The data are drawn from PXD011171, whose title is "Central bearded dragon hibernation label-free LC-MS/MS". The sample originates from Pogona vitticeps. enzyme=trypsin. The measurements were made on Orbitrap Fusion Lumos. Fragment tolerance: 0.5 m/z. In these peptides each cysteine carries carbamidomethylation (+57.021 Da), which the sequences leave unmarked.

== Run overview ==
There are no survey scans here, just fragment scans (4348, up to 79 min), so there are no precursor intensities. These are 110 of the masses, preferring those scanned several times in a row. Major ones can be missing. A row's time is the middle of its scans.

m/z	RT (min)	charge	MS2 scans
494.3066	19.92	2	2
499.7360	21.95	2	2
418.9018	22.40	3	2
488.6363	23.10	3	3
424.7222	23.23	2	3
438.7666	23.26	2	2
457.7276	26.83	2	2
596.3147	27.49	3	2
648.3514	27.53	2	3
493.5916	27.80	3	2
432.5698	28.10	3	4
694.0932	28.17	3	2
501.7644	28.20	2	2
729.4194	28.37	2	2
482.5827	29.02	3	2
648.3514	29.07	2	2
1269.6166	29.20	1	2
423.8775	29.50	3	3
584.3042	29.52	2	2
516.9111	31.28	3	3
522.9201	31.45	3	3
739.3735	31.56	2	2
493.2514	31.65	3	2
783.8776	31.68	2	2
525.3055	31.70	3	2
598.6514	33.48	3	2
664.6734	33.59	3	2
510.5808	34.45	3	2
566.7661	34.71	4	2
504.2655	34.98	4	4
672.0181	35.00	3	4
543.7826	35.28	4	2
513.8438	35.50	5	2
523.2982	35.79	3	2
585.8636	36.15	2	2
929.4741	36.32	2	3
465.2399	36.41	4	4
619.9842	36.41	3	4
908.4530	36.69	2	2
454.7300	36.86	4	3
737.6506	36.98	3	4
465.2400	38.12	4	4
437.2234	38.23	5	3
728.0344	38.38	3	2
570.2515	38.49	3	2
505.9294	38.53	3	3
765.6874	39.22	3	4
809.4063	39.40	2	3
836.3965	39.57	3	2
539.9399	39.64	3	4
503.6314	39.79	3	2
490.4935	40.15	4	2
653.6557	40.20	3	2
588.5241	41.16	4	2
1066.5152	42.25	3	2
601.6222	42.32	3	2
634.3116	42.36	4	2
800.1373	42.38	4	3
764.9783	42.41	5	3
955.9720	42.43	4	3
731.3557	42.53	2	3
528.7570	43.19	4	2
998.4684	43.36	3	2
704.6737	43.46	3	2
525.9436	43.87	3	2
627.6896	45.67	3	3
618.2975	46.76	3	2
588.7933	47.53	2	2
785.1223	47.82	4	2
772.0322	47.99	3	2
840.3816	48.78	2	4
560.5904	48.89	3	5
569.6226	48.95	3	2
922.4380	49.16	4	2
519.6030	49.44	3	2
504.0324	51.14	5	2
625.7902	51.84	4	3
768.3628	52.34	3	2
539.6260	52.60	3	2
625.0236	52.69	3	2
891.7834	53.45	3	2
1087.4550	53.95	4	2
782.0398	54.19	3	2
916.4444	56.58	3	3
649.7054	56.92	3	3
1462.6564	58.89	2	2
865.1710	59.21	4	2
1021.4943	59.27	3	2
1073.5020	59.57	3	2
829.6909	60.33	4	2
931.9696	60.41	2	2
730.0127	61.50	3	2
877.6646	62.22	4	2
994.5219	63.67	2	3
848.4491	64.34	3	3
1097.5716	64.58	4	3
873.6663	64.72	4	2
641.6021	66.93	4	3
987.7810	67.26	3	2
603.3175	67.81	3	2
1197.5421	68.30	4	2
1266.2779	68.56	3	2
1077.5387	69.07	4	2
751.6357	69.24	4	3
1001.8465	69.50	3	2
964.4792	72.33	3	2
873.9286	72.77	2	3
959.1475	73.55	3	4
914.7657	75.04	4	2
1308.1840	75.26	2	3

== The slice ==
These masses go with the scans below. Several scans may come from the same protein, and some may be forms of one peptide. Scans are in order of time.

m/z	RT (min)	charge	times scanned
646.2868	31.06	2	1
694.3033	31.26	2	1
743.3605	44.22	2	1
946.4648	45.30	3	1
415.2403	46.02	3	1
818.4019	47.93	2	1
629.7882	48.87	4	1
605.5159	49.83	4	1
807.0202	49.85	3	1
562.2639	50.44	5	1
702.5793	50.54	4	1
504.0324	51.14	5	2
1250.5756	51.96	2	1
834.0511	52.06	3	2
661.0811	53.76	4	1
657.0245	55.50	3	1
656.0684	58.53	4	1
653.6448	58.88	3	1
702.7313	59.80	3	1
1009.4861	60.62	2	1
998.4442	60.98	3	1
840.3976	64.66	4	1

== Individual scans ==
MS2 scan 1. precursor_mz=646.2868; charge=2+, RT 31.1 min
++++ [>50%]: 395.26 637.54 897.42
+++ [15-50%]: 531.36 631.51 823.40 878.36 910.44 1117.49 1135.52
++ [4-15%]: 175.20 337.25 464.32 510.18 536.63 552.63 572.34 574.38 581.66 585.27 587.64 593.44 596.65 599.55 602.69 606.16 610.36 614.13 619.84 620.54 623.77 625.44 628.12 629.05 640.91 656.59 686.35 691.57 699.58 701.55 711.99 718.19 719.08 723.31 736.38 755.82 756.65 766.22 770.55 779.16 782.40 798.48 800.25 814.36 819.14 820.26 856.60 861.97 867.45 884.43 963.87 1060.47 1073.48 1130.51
Rank 1: SGGYSSSRDYGR [0.99]
Source protein: RNA-binding protein 3 (LOC110081131, A0A6J0TXJ0)
Assignments: 175.20 y1, 337.25 a4, 395.26 y3, 464.32 y8^2, 510.18 y4, 574.38 y10^2, 602.69 y11^2, 637.54 prec-H2O^2, 736.38 y6-NH3, 782.40 b8, 823.40 y7-NH3, 897.42 b9, 910.44 y8-NH3, 1060.47 b10, 1073.48 y9-NH3, 1117.49 b11, 1130.51 y10-NH3

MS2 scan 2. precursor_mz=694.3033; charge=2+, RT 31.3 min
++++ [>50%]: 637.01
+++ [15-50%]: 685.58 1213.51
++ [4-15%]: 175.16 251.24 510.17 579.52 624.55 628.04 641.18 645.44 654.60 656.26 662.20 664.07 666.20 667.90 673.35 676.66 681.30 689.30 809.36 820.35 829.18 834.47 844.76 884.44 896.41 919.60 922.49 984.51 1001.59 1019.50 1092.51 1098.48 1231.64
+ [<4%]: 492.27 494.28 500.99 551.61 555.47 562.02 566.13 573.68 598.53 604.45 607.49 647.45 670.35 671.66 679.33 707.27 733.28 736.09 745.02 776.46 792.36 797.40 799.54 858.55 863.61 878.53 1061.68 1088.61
Rank 1: DYGRSQGGYNDR [0.99]
Source protein: RNA-binding protein 3 (LOC110081131, A0A6J0TXJ0)
Assignments: 175.16 y1, 492.27 b4, 637.01 y11^2, 679.33 a6, 681.30 y6, 685.58 prec-H2O^2, 689.30 b6-H2O, 707.27 b6, 792.36 y7-NH3, 809.36 y7, 896.41 y8, 984.51 b9, 1092.51 y10-NH3, 1098.48 b10, 1213.51 b11

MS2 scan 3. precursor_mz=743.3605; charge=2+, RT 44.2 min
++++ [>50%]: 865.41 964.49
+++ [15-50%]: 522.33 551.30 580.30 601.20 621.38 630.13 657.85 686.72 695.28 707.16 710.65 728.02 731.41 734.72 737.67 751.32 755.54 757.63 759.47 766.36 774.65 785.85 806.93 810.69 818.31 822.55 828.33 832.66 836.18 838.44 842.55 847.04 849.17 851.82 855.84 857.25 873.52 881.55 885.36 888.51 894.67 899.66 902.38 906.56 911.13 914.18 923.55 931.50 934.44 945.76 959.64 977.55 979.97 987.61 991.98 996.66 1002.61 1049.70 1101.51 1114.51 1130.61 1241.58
Rank 1: GLDVHVVADACSSR [0.99]
Source protein: Isochorismatase domain-containing protein 2 (ISOC2, A0A6J0U8V5)
Assignments: 522.33 b5, 551.30 y10^2, 580.30 y5, 621.38 b6, 695.28 y6, 734.72 prec-H2O^2, 766.36 y7, 865.41 y8, 888.51 b9-H2O, 906.56 b9, 964.49 y9, 977.55 b10, 1101.51 y10

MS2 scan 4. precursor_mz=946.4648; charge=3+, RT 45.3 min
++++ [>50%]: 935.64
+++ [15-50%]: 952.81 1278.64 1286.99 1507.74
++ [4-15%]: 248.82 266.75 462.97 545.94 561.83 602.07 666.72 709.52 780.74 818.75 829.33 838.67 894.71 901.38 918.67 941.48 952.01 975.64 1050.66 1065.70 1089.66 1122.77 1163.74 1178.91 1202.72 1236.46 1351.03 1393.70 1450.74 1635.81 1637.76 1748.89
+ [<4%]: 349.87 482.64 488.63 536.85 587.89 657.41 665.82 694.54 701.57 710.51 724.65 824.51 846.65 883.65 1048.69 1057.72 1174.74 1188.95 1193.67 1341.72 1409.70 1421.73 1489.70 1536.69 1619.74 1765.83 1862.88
Rank 1: HKTDLNHENLKGGDDLDPNYVLSSR [0.99]
Source protein: Creatine kinase M-type (CKM, A0A6J0T6F6)
Assignments: 488.63 b8^2, 602.07 b10^2, 694.54 b12^2, 709.52 b6, 710.51 b6 M+1, 724.65 y6, 838.67 y7, 846.65 b7, 894.71 b16^2, 918.67 y8-NH3, 935.64 y8, 952.01 b17^2, 975.64 b8, 1048.69 b19-H2O^2, 1050.66 y9, 1057.72 b19^2, 1089.66 b9, 1163.74 y10, 1174.74 a10, 1178.91 y21^2, 1188.95 b21^2, 1202.72 b10, 1278.64 y11, 1286.99 y23^2, 1351.03 y24^2, 1393.70 y12, 1450.74 y13, 1507.74 y14, 1635.81 y15, 1748.89 y16, 1862.88 y17

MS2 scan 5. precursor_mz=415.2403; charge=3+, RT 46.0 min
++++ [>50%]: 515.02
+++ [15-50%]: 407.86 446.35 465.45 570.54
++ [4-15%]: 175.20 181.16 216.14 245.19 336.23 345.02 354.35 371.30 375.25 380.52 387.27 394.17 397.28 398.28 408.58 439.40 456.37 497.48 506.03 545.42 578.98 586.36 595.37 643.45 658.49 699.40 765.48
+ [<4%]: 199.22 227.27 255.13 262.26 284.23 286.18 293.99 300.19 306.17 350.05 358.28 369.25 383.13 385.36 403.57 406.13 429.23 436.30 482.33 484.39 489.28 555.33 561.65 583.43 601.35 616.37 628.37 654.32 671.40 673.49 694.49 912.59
Rank 1: SQVDRIVALSR [0.99]
Source protein: Isochorismatase domain-containing protein 2 (ISOC2, A0A6J0U8V5)
Assignments: 175.20 y1, 216.14 b2, 245.19 y2-NH3, 262.26 y2, 358.28 y3-NH3, 375.25 y3, 407.86 y7^2, 446.35 y4, 465.45 y8^2, 515.02 y9^2, 545.42 y5, 578.98 y10^2, 586.36 b5, 658.49 y6, 699.40 b6

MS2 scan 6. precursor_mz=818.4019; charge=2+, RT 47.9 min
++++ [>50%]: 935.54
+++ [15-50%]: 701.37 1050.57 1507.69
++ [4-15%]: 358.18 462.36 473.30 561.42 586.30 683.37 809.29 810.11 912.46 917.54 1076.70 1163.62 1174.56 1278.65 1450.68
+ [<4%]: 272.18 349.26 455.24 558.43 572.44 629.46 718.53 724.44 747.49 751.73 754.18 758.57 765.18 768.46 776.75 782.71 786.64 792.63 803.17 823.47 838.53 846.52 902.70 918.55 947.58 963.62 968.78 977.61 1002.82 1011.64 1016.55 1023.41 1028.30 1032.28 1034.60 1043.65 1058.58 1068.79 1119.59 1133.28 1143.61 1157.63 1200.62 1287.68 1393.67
Against scan 4, this peptide measures about 1201.58 Da lighter. The peaks in common include scan 4's y7, y8, y9, y10, y11, y12, y13 and y14.
Rank 1: KGGDDLDPNYVLSSR [0.99]
Source protein: Creatine kinase M-type (CKM, A0A6J0T6F6)
Assignments: 349.26 y3, 358.18 b4, 455.24 b5-H2O, 462.36 y4, 473.30 b5, 561.42 y5, 586.30 b6, 683.37 b7-H2O, 701.37 b7, 724.44 y6, 838.53 y7, 912.46 b9, 917.54 y8-H2O, 935.54 y8, 1050.57 y9, 1058.58 b10-NH3, 1157.63 b11-NH3, 1163.62 y10, 1174.56 b11, 1278.65 y11, 1287.68 b12, 1393.67 y12, 1450.68 y13, 1507.69 y14

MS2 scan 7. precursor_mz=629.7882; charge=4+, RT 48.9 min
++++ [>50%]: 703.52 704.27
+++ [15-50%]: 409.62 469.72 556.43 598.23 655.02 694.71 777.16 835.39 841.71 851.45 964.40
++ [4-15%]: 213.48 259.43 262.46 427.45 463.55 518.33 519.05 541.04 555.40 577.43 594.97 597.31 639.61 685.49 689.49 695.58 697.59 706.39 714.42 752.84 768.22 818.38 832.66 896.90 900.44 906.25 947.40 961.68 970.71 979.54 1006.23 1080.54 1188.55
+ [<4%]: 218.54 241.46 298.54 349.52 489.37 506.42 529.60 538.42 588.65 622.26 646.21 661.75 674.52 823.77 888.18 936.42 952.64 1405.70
Rank 1: M[+15.9949]NFPAEEEFPDLTKHNNHMAK [0.99]
Source protein: Creatine kinase M-type (CKM, A0A6J0T6F6)
Assignments: 262.46 b2, 469.72 y12^3, 506.42 b4, 541.04 y9^2, 556.43 b9^2, 577.43 b5, 597.31 y10^2, 655.02 y11^2, 694.71 y12-H2O^2, 703.52 y12^2 or y18^3, 706.39 b6, 714.42 y6, 777.16 y13^2, 818.38 b7-NH3, 832.66 y14-H2O^2, 835.39 b7, 841.71 y14^2, 851.45 y7, 906.25 y15^2, 947.40 b8-NH3, 964.40 b8, 970.71 y16^2, 979.54 y8, 1006.23 y17^2, 1080.54 y9, 1405.70 y12

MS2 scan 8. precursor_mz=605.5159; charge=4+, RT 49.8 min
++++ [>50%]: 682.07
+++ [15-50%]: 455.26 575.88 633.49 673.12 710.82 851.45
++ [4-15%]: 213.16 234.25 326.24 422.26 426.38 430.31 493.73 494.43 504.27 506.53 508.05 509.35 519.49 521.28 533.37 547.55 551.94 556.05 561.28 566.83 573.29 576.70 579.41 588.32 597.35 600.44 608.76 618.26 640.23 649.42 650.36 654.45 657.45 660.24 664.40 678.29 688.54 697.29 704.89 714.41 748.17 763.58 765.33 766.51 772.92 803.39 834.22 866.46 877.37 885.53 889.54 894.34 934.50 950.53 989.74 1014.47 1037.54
Rank 1: NFCVEDEYPDLSVHNNHMAK [0.99]
Source protein: a variant or close relative of Creatine kinase M-type (CKM, A0A6J0T6F6)
Assignments: 234.25 a2, 422.26 b3, 455.26 y12^3, 504.27 b4-NH3, 519.49 y9^2, 521.28 b4, 575.88 y10^2, 600.44 y5, 633.49 y11^2, 650.36 b5, 673.12 y12-H2O^2, 682.07 y12^2, 714.41 y6, 763.58 y13^2, 765.33 b6, 766.51 b6 M+1, 851.45 y7, 877.37 b7-NH3, 885.53 y15^2, 894.34 b7, 950.53 y8, 1037.54 y9

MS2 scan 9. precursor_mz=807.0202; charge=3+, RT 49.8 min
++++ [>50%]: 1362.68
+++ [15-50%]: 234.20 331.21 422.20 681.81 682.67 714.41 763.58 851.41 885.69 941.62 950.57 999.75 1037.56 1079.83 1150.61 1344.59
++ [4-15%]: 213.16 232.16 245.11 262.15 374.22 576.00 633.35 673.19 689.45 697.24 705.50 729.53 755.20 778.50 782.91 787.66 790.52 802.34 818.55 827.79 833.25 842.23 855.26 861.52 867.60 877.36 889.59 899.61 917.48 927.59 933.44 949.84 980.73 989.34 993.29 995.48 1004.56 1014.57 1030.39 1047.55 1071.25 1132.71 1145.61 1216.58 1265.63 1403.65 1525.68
Same neutral mass as scan 8, at another charge and at about the same time. Shared peaks include scan 8's y6, y7, y8, y9, y10^2, y12^2, y13^2 and y15^2.
Rank 1: NFCVEDEYPDLSVHNNHMAK [0.99]
Source protein: a variant or close relative of Creatine kinase M-type (CKM, A0A6J0T6F6)
Assignments: 234.20 a2, 245.11 b2-NH3, 262.15 b2, 331.21 y3-H2O, 422.20 b3, 576.00 y10^2, 633.35 y11^2 or b5-NH3, 681.81 y12^2, 682.67 b11-H2O^2, 714.41 y6, 763.58 y13^2, 827.79 y14^2, 851.41 y7, 877.36 b7-NH3, 885.69 y15^2, 933.44 y8-NH3, 949.84 y16^2, 950.57 y8, 999.75 y17^2, 1037.56 y9, 1079.83 y18^2, 1150.61 y10, 1265.63 y11, 1362.68 y12, 1525.68 y13

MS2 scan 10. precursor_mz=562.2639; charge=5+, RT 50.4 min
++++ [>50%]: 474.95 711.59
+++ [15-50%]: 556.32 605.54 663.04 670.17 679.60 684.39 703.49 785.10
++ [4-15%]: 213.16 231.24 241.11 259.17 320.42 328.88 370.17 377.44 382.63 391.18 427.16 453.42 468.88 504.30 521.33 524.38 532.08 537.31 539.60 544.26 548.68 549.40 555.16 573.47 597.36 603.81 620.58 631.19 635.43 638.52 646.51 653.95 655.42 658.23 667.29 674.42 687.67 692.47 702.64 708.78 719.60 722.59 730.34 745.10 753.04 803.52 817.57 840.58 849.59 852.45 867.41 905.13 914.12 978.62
Rank 1: YKMNFPAEEEFPDLTKHNNHM[+15.9949]AK [0.98]
Source protein: Creatine kinase M-type (CKM, A0A6J0T6F6)
Assignments: 391.18 b6^2, 474.95 y12^3, 537.31 b4, 605.54 y10^2, 620.58 b10^2, 663.04 y11^2, 667.29 b5-NH3, 684.39 b5, 708.78 y18^3, 711.59 y12^2, 730.34 y6, 785.10 y13^2, 849.59 y14^2, 852.45 b7, 867.41 y7, 914.12 y15^2

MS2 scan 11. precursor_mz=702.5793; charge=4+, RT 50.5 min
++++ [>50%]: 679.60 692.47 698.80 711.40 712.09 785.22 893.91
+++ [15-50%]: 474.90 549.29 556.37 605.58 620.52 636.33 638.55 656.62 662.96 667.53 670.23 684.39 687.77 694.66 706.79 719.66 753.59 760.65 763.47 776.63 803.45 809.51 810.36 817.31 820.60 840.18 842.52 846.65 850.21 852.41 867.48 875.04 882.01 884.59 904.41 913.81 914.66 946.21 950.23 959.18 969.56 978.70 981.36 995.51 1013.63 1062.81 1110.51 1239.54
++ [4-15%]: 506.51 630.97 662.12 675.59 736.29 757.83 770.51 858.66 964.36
The same neutral mass as scan 10, at another charge and at about the same time. Shared peaks include scan 10's b7, b10^2, y7, y10^2, y11^2, y12^2, y12^3 and y13^2.
Rank 1: YKMNFPAEEEFPDLTKHNNHM[+15.9949]AK [0.98]
Source protein: Creatine kinase M-type (CKM, A0A6J0T6F6)
Assignments: 474.90 y12^3, 605.58 y10^2, 620.52 b10^2, 662.96 y11^2, 684.39 b5, 711.40 y12^2, 785.22 y13^2, 852.41 b7, 867.48 y7, 964.36 b8-NH3, 978.70 y16^2, 981.36 b8, 995.51 y8, 1062.81 y18^2, 1110.51 b9, 1239.54 b10

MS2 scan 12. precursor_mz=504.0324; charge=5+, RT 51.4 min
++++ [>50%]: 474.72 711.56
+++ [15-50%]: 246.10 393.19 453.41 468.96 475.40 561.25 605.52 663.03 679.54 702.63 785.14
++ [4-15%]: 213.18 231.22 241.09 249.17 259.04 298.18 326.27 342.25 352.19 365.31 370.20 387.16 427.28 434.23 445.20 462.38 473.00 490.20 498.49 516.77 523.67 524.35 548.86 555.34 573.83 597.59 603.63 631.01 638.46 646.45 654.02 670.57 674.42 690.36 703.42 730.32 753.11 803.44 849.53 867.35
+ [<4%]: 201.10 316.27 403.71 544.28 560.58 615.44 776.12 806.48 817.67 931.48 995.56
Relative to scan 10, this peptide measures about 291.16 Da lighter. Recurring here: scan 10's y6, y7, y10^2, y11^2, y12^2, y13^2 and y14^2. Moved by the same mass: that scan's b4 to 246.10 (b2 here), b5 to 393.19 (b3 here), b7 to 561.25 (b5 here).
Rank 1: MNFPAEEEFPDLTKHNNHM[+15.9949]AK [0.99]
Source protein: Creatine kinase M-type (CKM, A0A6J0T6F6)
Assignments: 201.10 y2-NH3, 246.10 b2, 393.19 b3, 434.23 y7^2, 474.72 y12^3 or b8^2, 490.20 b4, 523.67 y13^3, 544.28 b5-NH3, 548.86 y9^2, 561.25 b5, 605.52 y10^2, 663.03 y11^2, 690.36 b6, 711.56 y12^2, 730.32 y6, 785.14 y13^2, 849.53 y14^2, 867.35 y7, 995.56 y8

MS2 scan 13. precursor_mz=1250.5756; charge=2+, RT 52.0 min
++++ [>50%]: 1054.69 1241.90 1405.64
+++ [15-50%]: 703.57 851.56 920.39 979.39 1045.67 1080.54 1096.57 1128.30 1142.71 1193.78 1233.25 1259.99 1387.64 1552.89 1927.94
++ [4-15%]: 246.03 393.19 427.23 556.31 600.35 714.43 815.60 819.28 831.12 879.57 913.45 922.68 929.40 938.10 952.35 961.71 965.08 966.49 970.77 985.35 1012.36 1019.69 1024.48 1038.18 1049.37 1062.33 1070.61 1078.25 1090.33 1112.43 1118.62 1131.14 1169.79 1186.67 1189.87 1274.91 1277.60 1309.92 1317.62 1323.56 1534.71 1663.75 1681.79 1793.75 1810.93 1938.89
Compared with scan 7, the neutral mass is about 15.99 Da lighter. The peaks in common include scan 7's y6, y7, y8, y9, y12 and y16^2. Moved by the same mass: scan 7's b2 to 246.03, b7 to 819.28.
Rank 1: MNFPAEEEFPDLTKHNNHMAK [0.99]
Source protein: Creatine kinase M-type (CKM, A0A6J0T6F6)
Assignments: 246.03 b2, 393.19 b3, 600.35 y5, 703.57 y12^2, 714.43 y6, 819.28 b7, 851.56 y7, 920.39 a8, 970.77 y16^2, 979.39 y8, 1045.67 y18-H2O^2, 1054.69 y18^2, 1078.25 b9-NH3, 1080.54 y9, 1128.30 y19^2, 1193.78 y10, 1241.90 prec-H2O^2, 1387.64 y12-H2O, 1405.64 y12, 1534.71 y13-H2O, 1552.89 y13, 1663.75 y14-H2O, 1681.79 y14, 1793.75 y15-NH3, 1810.93 y15

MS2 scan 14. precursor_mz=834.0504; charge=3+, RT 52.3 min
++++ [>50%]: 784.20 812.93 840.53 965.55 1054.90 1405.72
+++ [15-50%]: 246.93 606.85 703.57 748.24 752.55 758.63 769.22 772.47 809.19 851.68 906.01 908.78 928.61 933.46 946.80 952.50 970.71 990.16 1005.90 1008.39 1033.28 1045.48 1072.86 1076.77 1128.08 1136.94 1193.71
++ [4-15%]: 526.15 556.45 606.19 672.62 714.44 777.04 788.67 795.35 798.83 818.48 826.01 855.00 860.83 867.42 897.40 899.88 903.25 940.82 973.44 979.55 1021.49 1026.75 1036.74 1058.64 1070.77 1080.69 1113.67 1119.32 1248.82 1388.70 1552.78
Same neutral mass as scan 13, at another charge and at about the same time. Shared peaks include that scan's y9, y10, y12, y12^2, y13, y16^2, y18^2 and y19^2.
Rank 1: MNFPAEEEFPDLTKHNNHMAK [0.99]
Source protein: Creatine kinase M-type (CKM, A0A6J0T6F6)
Assignments: 672.62 b17^3, 703.57 y12^2, 714.44 y6, 752.55 b13-H2O^2 or y19^3, 777.04 y13^2, 851.68 y7, 906.01 y15^2, 970.71 y16^2, 979.55 y8, 1005.90 y17^2, 1008.39 b17^2, 1054.90 y18^2, 1076.77 b18^2, 1080.69 y9, 1119.32 y19-H2O^2, 1128.08 y19^2, 1193.71 y10, 1405.72 y12, 1552.78 y13

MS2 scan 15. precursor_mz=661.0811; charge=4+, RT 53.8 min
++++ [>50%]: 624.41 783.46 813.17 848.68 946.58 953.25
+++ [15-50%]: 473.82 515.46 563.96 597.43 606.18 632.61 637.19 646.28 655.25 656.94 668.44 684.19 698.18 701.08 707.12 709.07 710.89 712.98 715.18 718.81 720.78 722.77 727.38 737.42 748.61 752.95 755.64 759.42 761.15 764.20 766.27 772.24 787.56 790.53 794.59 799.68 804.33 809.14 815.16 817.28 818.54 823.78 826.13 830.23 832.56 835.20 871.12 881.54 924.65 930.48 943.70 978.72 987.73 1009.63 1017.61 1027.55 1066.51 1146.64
Rank 1: KAFGGYLGSNAKDWEAYDATHIVK [0.99]
Source protein: S-formylglutathione hydrolase (ESD, A0A6J0TC16)
Assignments: 473.82 y8^2, 597.43 y5, 624.41 b6, 656.94 prec-H2O^4, 668.44 y6, 737.42 b7, 748.61 b14^2, 783.46 y7, 794.59 b8, 799.68 b22^3, 813.17 b15^2, 848.68 b16^2, 881.54 b9, 924.65 y16^2, 946.58 y8, 953.25 y17^2, 987.73 b18^2, 1009.63 y18^2, 1017.61 y9, 1066.51 b11, 1146.64 y10

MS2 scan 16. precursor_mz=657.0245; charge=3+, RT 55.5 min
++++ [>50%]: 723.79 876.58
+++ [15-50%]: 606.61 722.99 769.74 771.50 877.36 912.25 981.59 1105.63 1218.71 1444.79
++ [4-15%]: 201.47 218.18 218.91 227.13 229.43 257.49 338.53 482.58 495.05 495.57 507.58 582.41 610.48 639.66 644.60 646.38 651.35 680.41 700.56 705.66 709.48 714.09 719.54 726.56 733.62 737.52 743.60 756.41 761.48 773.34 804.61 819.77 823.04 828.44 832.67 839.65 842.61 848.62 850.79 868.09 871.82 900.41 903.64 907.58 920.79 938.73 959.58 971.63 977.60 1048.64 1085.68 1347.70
Rank 1: GLGPTVPELGAEELPKYAK [0.99]
Source protein: Isochorismatase domain-containing protein 2 (ISOC2, A0A6J0U8V5)
Assignments: 218.18 y2, 606.61 y5, 651.35 prec-H2O^3, 714.09 y13-H2O^2, 719.54 y6, 722.99 y13^2, 823.04 y15^2, 848.62 y7, 871.82 y16^2, 876.58 b17^2, 900.41 y17^2, 912.25 b18^2, 959.58 y8-H2O, 977.60 y8, 1048.64 y9, 1105.63 y10, 1218.71 y11, 1347.70 y12, 1444.79 y13

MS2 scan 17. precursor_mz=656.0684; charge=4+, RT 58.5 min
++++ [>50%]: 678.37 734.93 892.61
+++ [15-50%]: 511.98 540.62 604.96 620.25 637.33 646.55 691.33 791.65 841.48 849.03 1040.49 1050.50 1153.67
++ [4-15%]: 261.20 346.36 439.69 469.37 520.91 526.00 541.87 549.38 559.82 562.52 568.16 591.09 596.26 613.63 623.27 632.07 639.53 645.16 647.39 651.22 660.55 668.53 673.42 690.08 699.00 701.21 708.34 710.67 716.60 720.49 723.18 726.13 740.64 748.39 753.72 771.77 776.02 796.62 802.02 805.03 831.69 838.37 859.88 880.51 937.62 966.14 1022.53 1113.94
Rank 1: LHASPNAFSDLLFQSDATRSCQR [0.99]
Source protein: Coiled-coil domain-containing protein 141 isoform X1 (CCDC141, A0A6J0UGF6)
Assignments: 346.36 b7^2, 439.69 y7^2, 520.91 b10^2, 604.96 y10^2, 620.25 b6, 678.37 y11^2, 691.33 b7, 734.93 y12^2, 791.65 y13^2, 838.37 b8, 849.03 y14^2, 892.61 y15^2, 966.14 y16^2, 1040.49 b10

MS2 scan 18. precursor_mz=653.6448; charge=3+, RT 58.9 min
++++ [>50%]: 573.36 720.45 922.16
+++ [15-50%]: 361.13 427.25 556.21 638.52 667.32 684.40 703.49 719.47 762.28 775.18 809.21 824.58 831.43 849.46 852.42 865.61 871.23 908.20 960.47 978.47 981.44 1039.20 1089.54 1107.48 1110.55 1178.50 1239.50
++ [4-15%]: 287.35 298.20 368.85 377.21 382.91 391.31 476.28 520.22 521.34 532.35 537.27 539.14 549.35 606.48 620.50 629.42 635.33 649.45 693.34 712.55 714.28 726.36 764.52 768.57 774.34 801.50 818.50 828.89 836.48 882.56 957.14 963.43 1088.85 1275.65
Relative to scan 10, this peptide measures about 848.37 Da lighter. The peaks in common include scan 10's b4, b5, b6^2, b7 and b10^2. Shifted by that mass, divided by the ion's charge: that scan's y12^2 to 287.35 (y5^2 here).
Rank 1: YKMNFPAEEEFPDLTK [0.99]
Source protein: Creatine kinase M-type (CKM, A0A6J0T6F6)
Assignments: 287.35 y5^2, 391.31 b6^2, 476.28 y4, 520.22 b4-NH3, 537.27 b4, 556.21 b9^2 or y5-NH3, 573.36 y5, 620.50 b10^2, 638.52 y11^2, 667.32 b5-NH3, 684.40 b5, 720.45 y6, 831.43 y7-H2O, 849.46 y7, 852.42 b7, 960.47 y8-H2O, 963.43 b8-H2O, 978.47 y8, 981.44 b8, 1089.54 y9-H2O, 1107.48 y9, 1110.55 b9, 1178.50 y10, 1239.50 b10, 1275.65 y11

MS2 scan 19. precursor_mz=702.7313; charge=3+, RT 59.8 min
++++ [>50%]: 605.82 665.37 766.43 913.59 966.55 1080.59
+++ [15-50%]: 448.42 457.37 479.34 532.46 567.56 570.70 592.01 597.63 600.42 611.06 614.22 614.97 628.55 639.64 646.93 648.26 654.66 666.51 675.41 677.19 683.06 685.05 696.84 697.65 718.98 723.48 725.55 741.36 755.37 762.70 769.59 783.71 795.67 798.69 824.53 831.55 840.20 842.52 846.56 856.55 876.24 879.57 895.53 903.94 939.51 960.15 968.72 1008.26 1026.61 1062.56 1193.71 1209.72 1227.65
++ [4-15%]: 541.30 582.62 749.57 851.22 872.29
Rank 1: AVEKLSITALNSLTGEFKGK [0.99]
Source protein: Creatine kinase M-type (CKM, A0A6J0T6F6)
Assignments: 457.37 b9^2, 479.34 y4, 597.63 y11^2, 600.42 a6, 614.22 b12^2, 665.37 y6, 666.51 y6 M+1, 696.84 prec-H2O^3, 723.48 b7-H2O, 766.43 y7, 783.71 y15^2, 824.53 b8-H2O, 840.20 y16^2, 842.52 b8, 879.57 y8, 903.94 y17^2, 913.59 b9, 966.55 y9, 968.72 y18^2, 1026.61 b10, 1080.59 y10, 1193.71 y11, 1209.72 b12-H2O, 1227.65 b12

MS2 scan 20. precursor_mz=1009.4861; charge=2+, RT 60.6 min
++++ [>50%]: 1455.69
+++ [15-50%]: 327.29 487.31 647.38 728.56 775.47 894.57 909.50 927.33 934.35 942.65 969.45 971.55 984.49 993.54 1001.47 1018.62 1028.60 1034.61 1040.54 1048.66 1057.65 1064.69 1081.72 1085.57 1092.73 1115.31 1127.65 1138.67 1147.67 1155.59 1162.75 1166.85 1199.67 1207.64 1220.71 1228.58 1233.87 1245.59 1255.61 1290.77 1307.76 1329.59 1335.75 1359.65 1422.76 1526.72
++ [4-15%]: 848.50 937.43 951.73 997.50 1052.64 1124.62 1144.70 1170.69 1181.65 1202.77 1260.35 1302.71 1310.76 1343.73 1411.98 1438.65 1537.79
Rank 1: SVSAFAPICNPVQCPWGK [0.99]
Source protein: S-formylglutathione hydrolase (ESD, A0A6J0TC16)
Assignments: 327.29 b4-H2O, 487.31 y4, 647.38 y5, 728.56 y12^2, 775.47 y6, 971.55 y8, 1085.57 y9, 1127.65 b11-NH3, 1144.70 b11, 1228.58 y10-NH3, 1245.59 y10, 1343.73 a13, 1438.65 y12-NH3, 1455.69 y12, 1526.72 y13

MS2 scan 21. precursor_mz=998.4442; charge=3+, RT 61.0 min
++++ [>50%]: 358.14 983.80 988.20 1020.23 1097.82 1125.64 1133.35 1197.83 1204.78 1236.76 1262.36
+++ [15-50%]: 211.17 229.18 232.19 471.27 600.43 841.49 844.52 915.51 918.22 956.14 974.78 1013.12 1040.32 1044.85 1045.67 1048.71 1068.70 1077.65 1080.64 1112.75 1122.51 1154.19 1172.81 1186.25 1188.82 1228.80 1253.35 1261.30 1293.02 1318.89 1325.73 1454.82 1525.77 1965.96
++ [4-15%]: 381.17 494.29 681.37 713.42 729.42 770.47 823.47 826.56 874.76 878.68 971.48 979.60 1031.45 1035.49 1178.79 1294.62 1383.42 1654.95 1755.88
Rank 1: GFGFITFANPENASDAM[+15.9949]RAM[+15.9949]NGESVDGR [0.90]
Source protein: RNA-binding protein 3 (LOC110081131, A0A6J0TXJ0)
Assignments: 232.19 y2, 381.17 a4, 494.29 a5, 713.42 y13^2, 770.47 b7, 823.47 b8-H2O, 841.49 b8, 971.48 y18^2, 979.60 y27^3, 1020.23 y19^2, 1035.49 b10-NH3, 1112.75 y21^2, 1186.25 y22^2, 1236.76 y23^2, 1293.02 y24^2

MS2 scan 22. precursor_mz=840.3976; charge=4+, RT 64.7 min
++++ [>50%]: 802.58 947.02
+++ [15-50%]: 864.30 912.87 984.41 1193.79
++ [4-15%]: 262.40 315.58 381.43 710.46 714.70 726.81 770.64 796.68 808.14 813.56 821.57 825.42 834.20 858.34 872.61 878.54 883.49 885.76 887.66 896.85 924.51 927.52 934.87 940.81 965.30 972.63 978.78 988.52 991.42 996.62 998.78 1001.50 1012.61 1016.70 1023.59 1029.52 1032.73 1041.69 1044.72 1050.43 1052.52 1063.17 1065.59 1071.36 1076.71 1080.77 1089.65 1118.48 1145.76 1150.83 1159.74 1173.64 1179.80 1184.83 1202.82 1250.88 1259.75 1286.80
Rank 1: GFGFITFANPENASDAMRAMNGESVDGRQIR [0.90]
Source protein: RNA-binding protein 3 (LOC110081131, A0A6J0TXJ0)
Assignments: 315.58 y5^2, 825.42 y7-H2O, 834.20 y23-H2O^3, 912.87 y25^3, 940.81 y26-H2O^3 or y26-NH3^3, 984.41 y27^3, 1032.73 y19^2, 1052.52 b10, 1080.77 y20-H2O^2, 1089.65 y20^2, 1193.79 y22-H2O^2, 1202.82 y22^2, 1259.75 y23^2

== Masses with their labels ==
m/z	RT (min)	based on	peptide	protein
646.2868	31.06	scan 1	SGGYSSSRDYGR	RNA-binding protein 3 (A0A6J0TXJ0)
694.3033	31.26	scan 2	DYGRSQGGYNDR	RNA-binding protein 3 (A0A6J0TXJ0)
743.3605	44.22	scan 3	GLDVHVVADACSSR	ISOC2
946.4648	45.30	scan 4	HKTDLNHENLKGGDDLDPNYVLSSR	CKM
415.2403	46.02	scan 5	SQVDRIVALSR	ISOC2
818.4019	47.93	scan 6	KGGDDLDPNYVLSSR	CKM
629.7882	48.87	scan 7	M[+15.9949]NFPAEEEFPDLTKHNNHMAK	CKM
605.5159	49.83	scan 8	NFCVEDEYPDLSVHNNHMAK	a variant or close relative of CKM
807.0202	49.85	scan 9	NFCVEDEYPDLSVHNNHMAK	a variant or close relative of CKM
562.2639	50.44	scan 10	YKMNFPAEEEFPDLTKHNNHM[+15.9949]AK	CKM
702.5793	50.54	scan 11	YKMNFPAEEEFPDLTKHNNHM[+15.9949]AK	CKM
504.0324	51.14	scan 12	MNFPAEEEFPDLTKHNNHM[+15.9949]AK	CKM
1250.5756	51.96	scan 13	MNFPAEEEFPDLTKHNNHMAK	CKM
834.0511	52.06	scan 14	MNFPAEEEFPDLTKHNNHMAK	CKM
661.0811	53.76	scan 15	KAFGGYLGSNAKDWEAYDATHIVK	ESD
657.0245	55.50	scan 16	GLGPTVPELGAEELPKYAK	ISOC2
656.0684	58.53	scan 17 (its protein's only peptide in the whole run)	LHASPNAFSDLLFQSDATRSCQR	CCDC141 (rests on one peptide)
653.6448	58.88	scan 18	YKMNFPAEEEFPDLTK	CKM
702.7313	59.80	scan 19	AVEKLSITALNSLTGEFKGK	CKM
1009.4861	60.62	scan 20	SVSAFAPICNPVQCPWGK	ESD
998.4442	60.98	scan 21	GFGFITFANPENASDAM[+15.9949]RAM[+15.9949]NGESVDGR	RNA-binding protein 3 (A0A6J0TXJ0)
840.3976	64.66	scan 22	GFGFITFANPENASDAMRAMNGESVDGRQIR	RNA-binding protein 3 (A0A6J0TXJ0)

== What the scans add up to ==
- Scans 1, 2, 21 and 22: 4 peptides of RNA-binding protein 3 (LOC110081131, A0A6J0TXJ0). These scans cover residues 48-78 and 120-139 of its 152 residues.
- Scans 3, 5 and 16: 3 peptides of Isochorismatase domain-containing protein 2 (ISOC2, A0A6J0U8V5). These scans cover residues 62-80 and 125-149 of its 204 residues.
- Scans 4, 6, 7, 8, 9, 10, 11, 12, 13, 14, 18 and 19: 7 peptides of Creatine kinase M-type (CKM, A0A6J0T6F6) or of its close relatives.
- Scans 15 and 20: 2 peptides of S-formylglutathione hydrolase (ESD, A0A6J0TC16). These scans cover residues 168-209 of its 282 residues.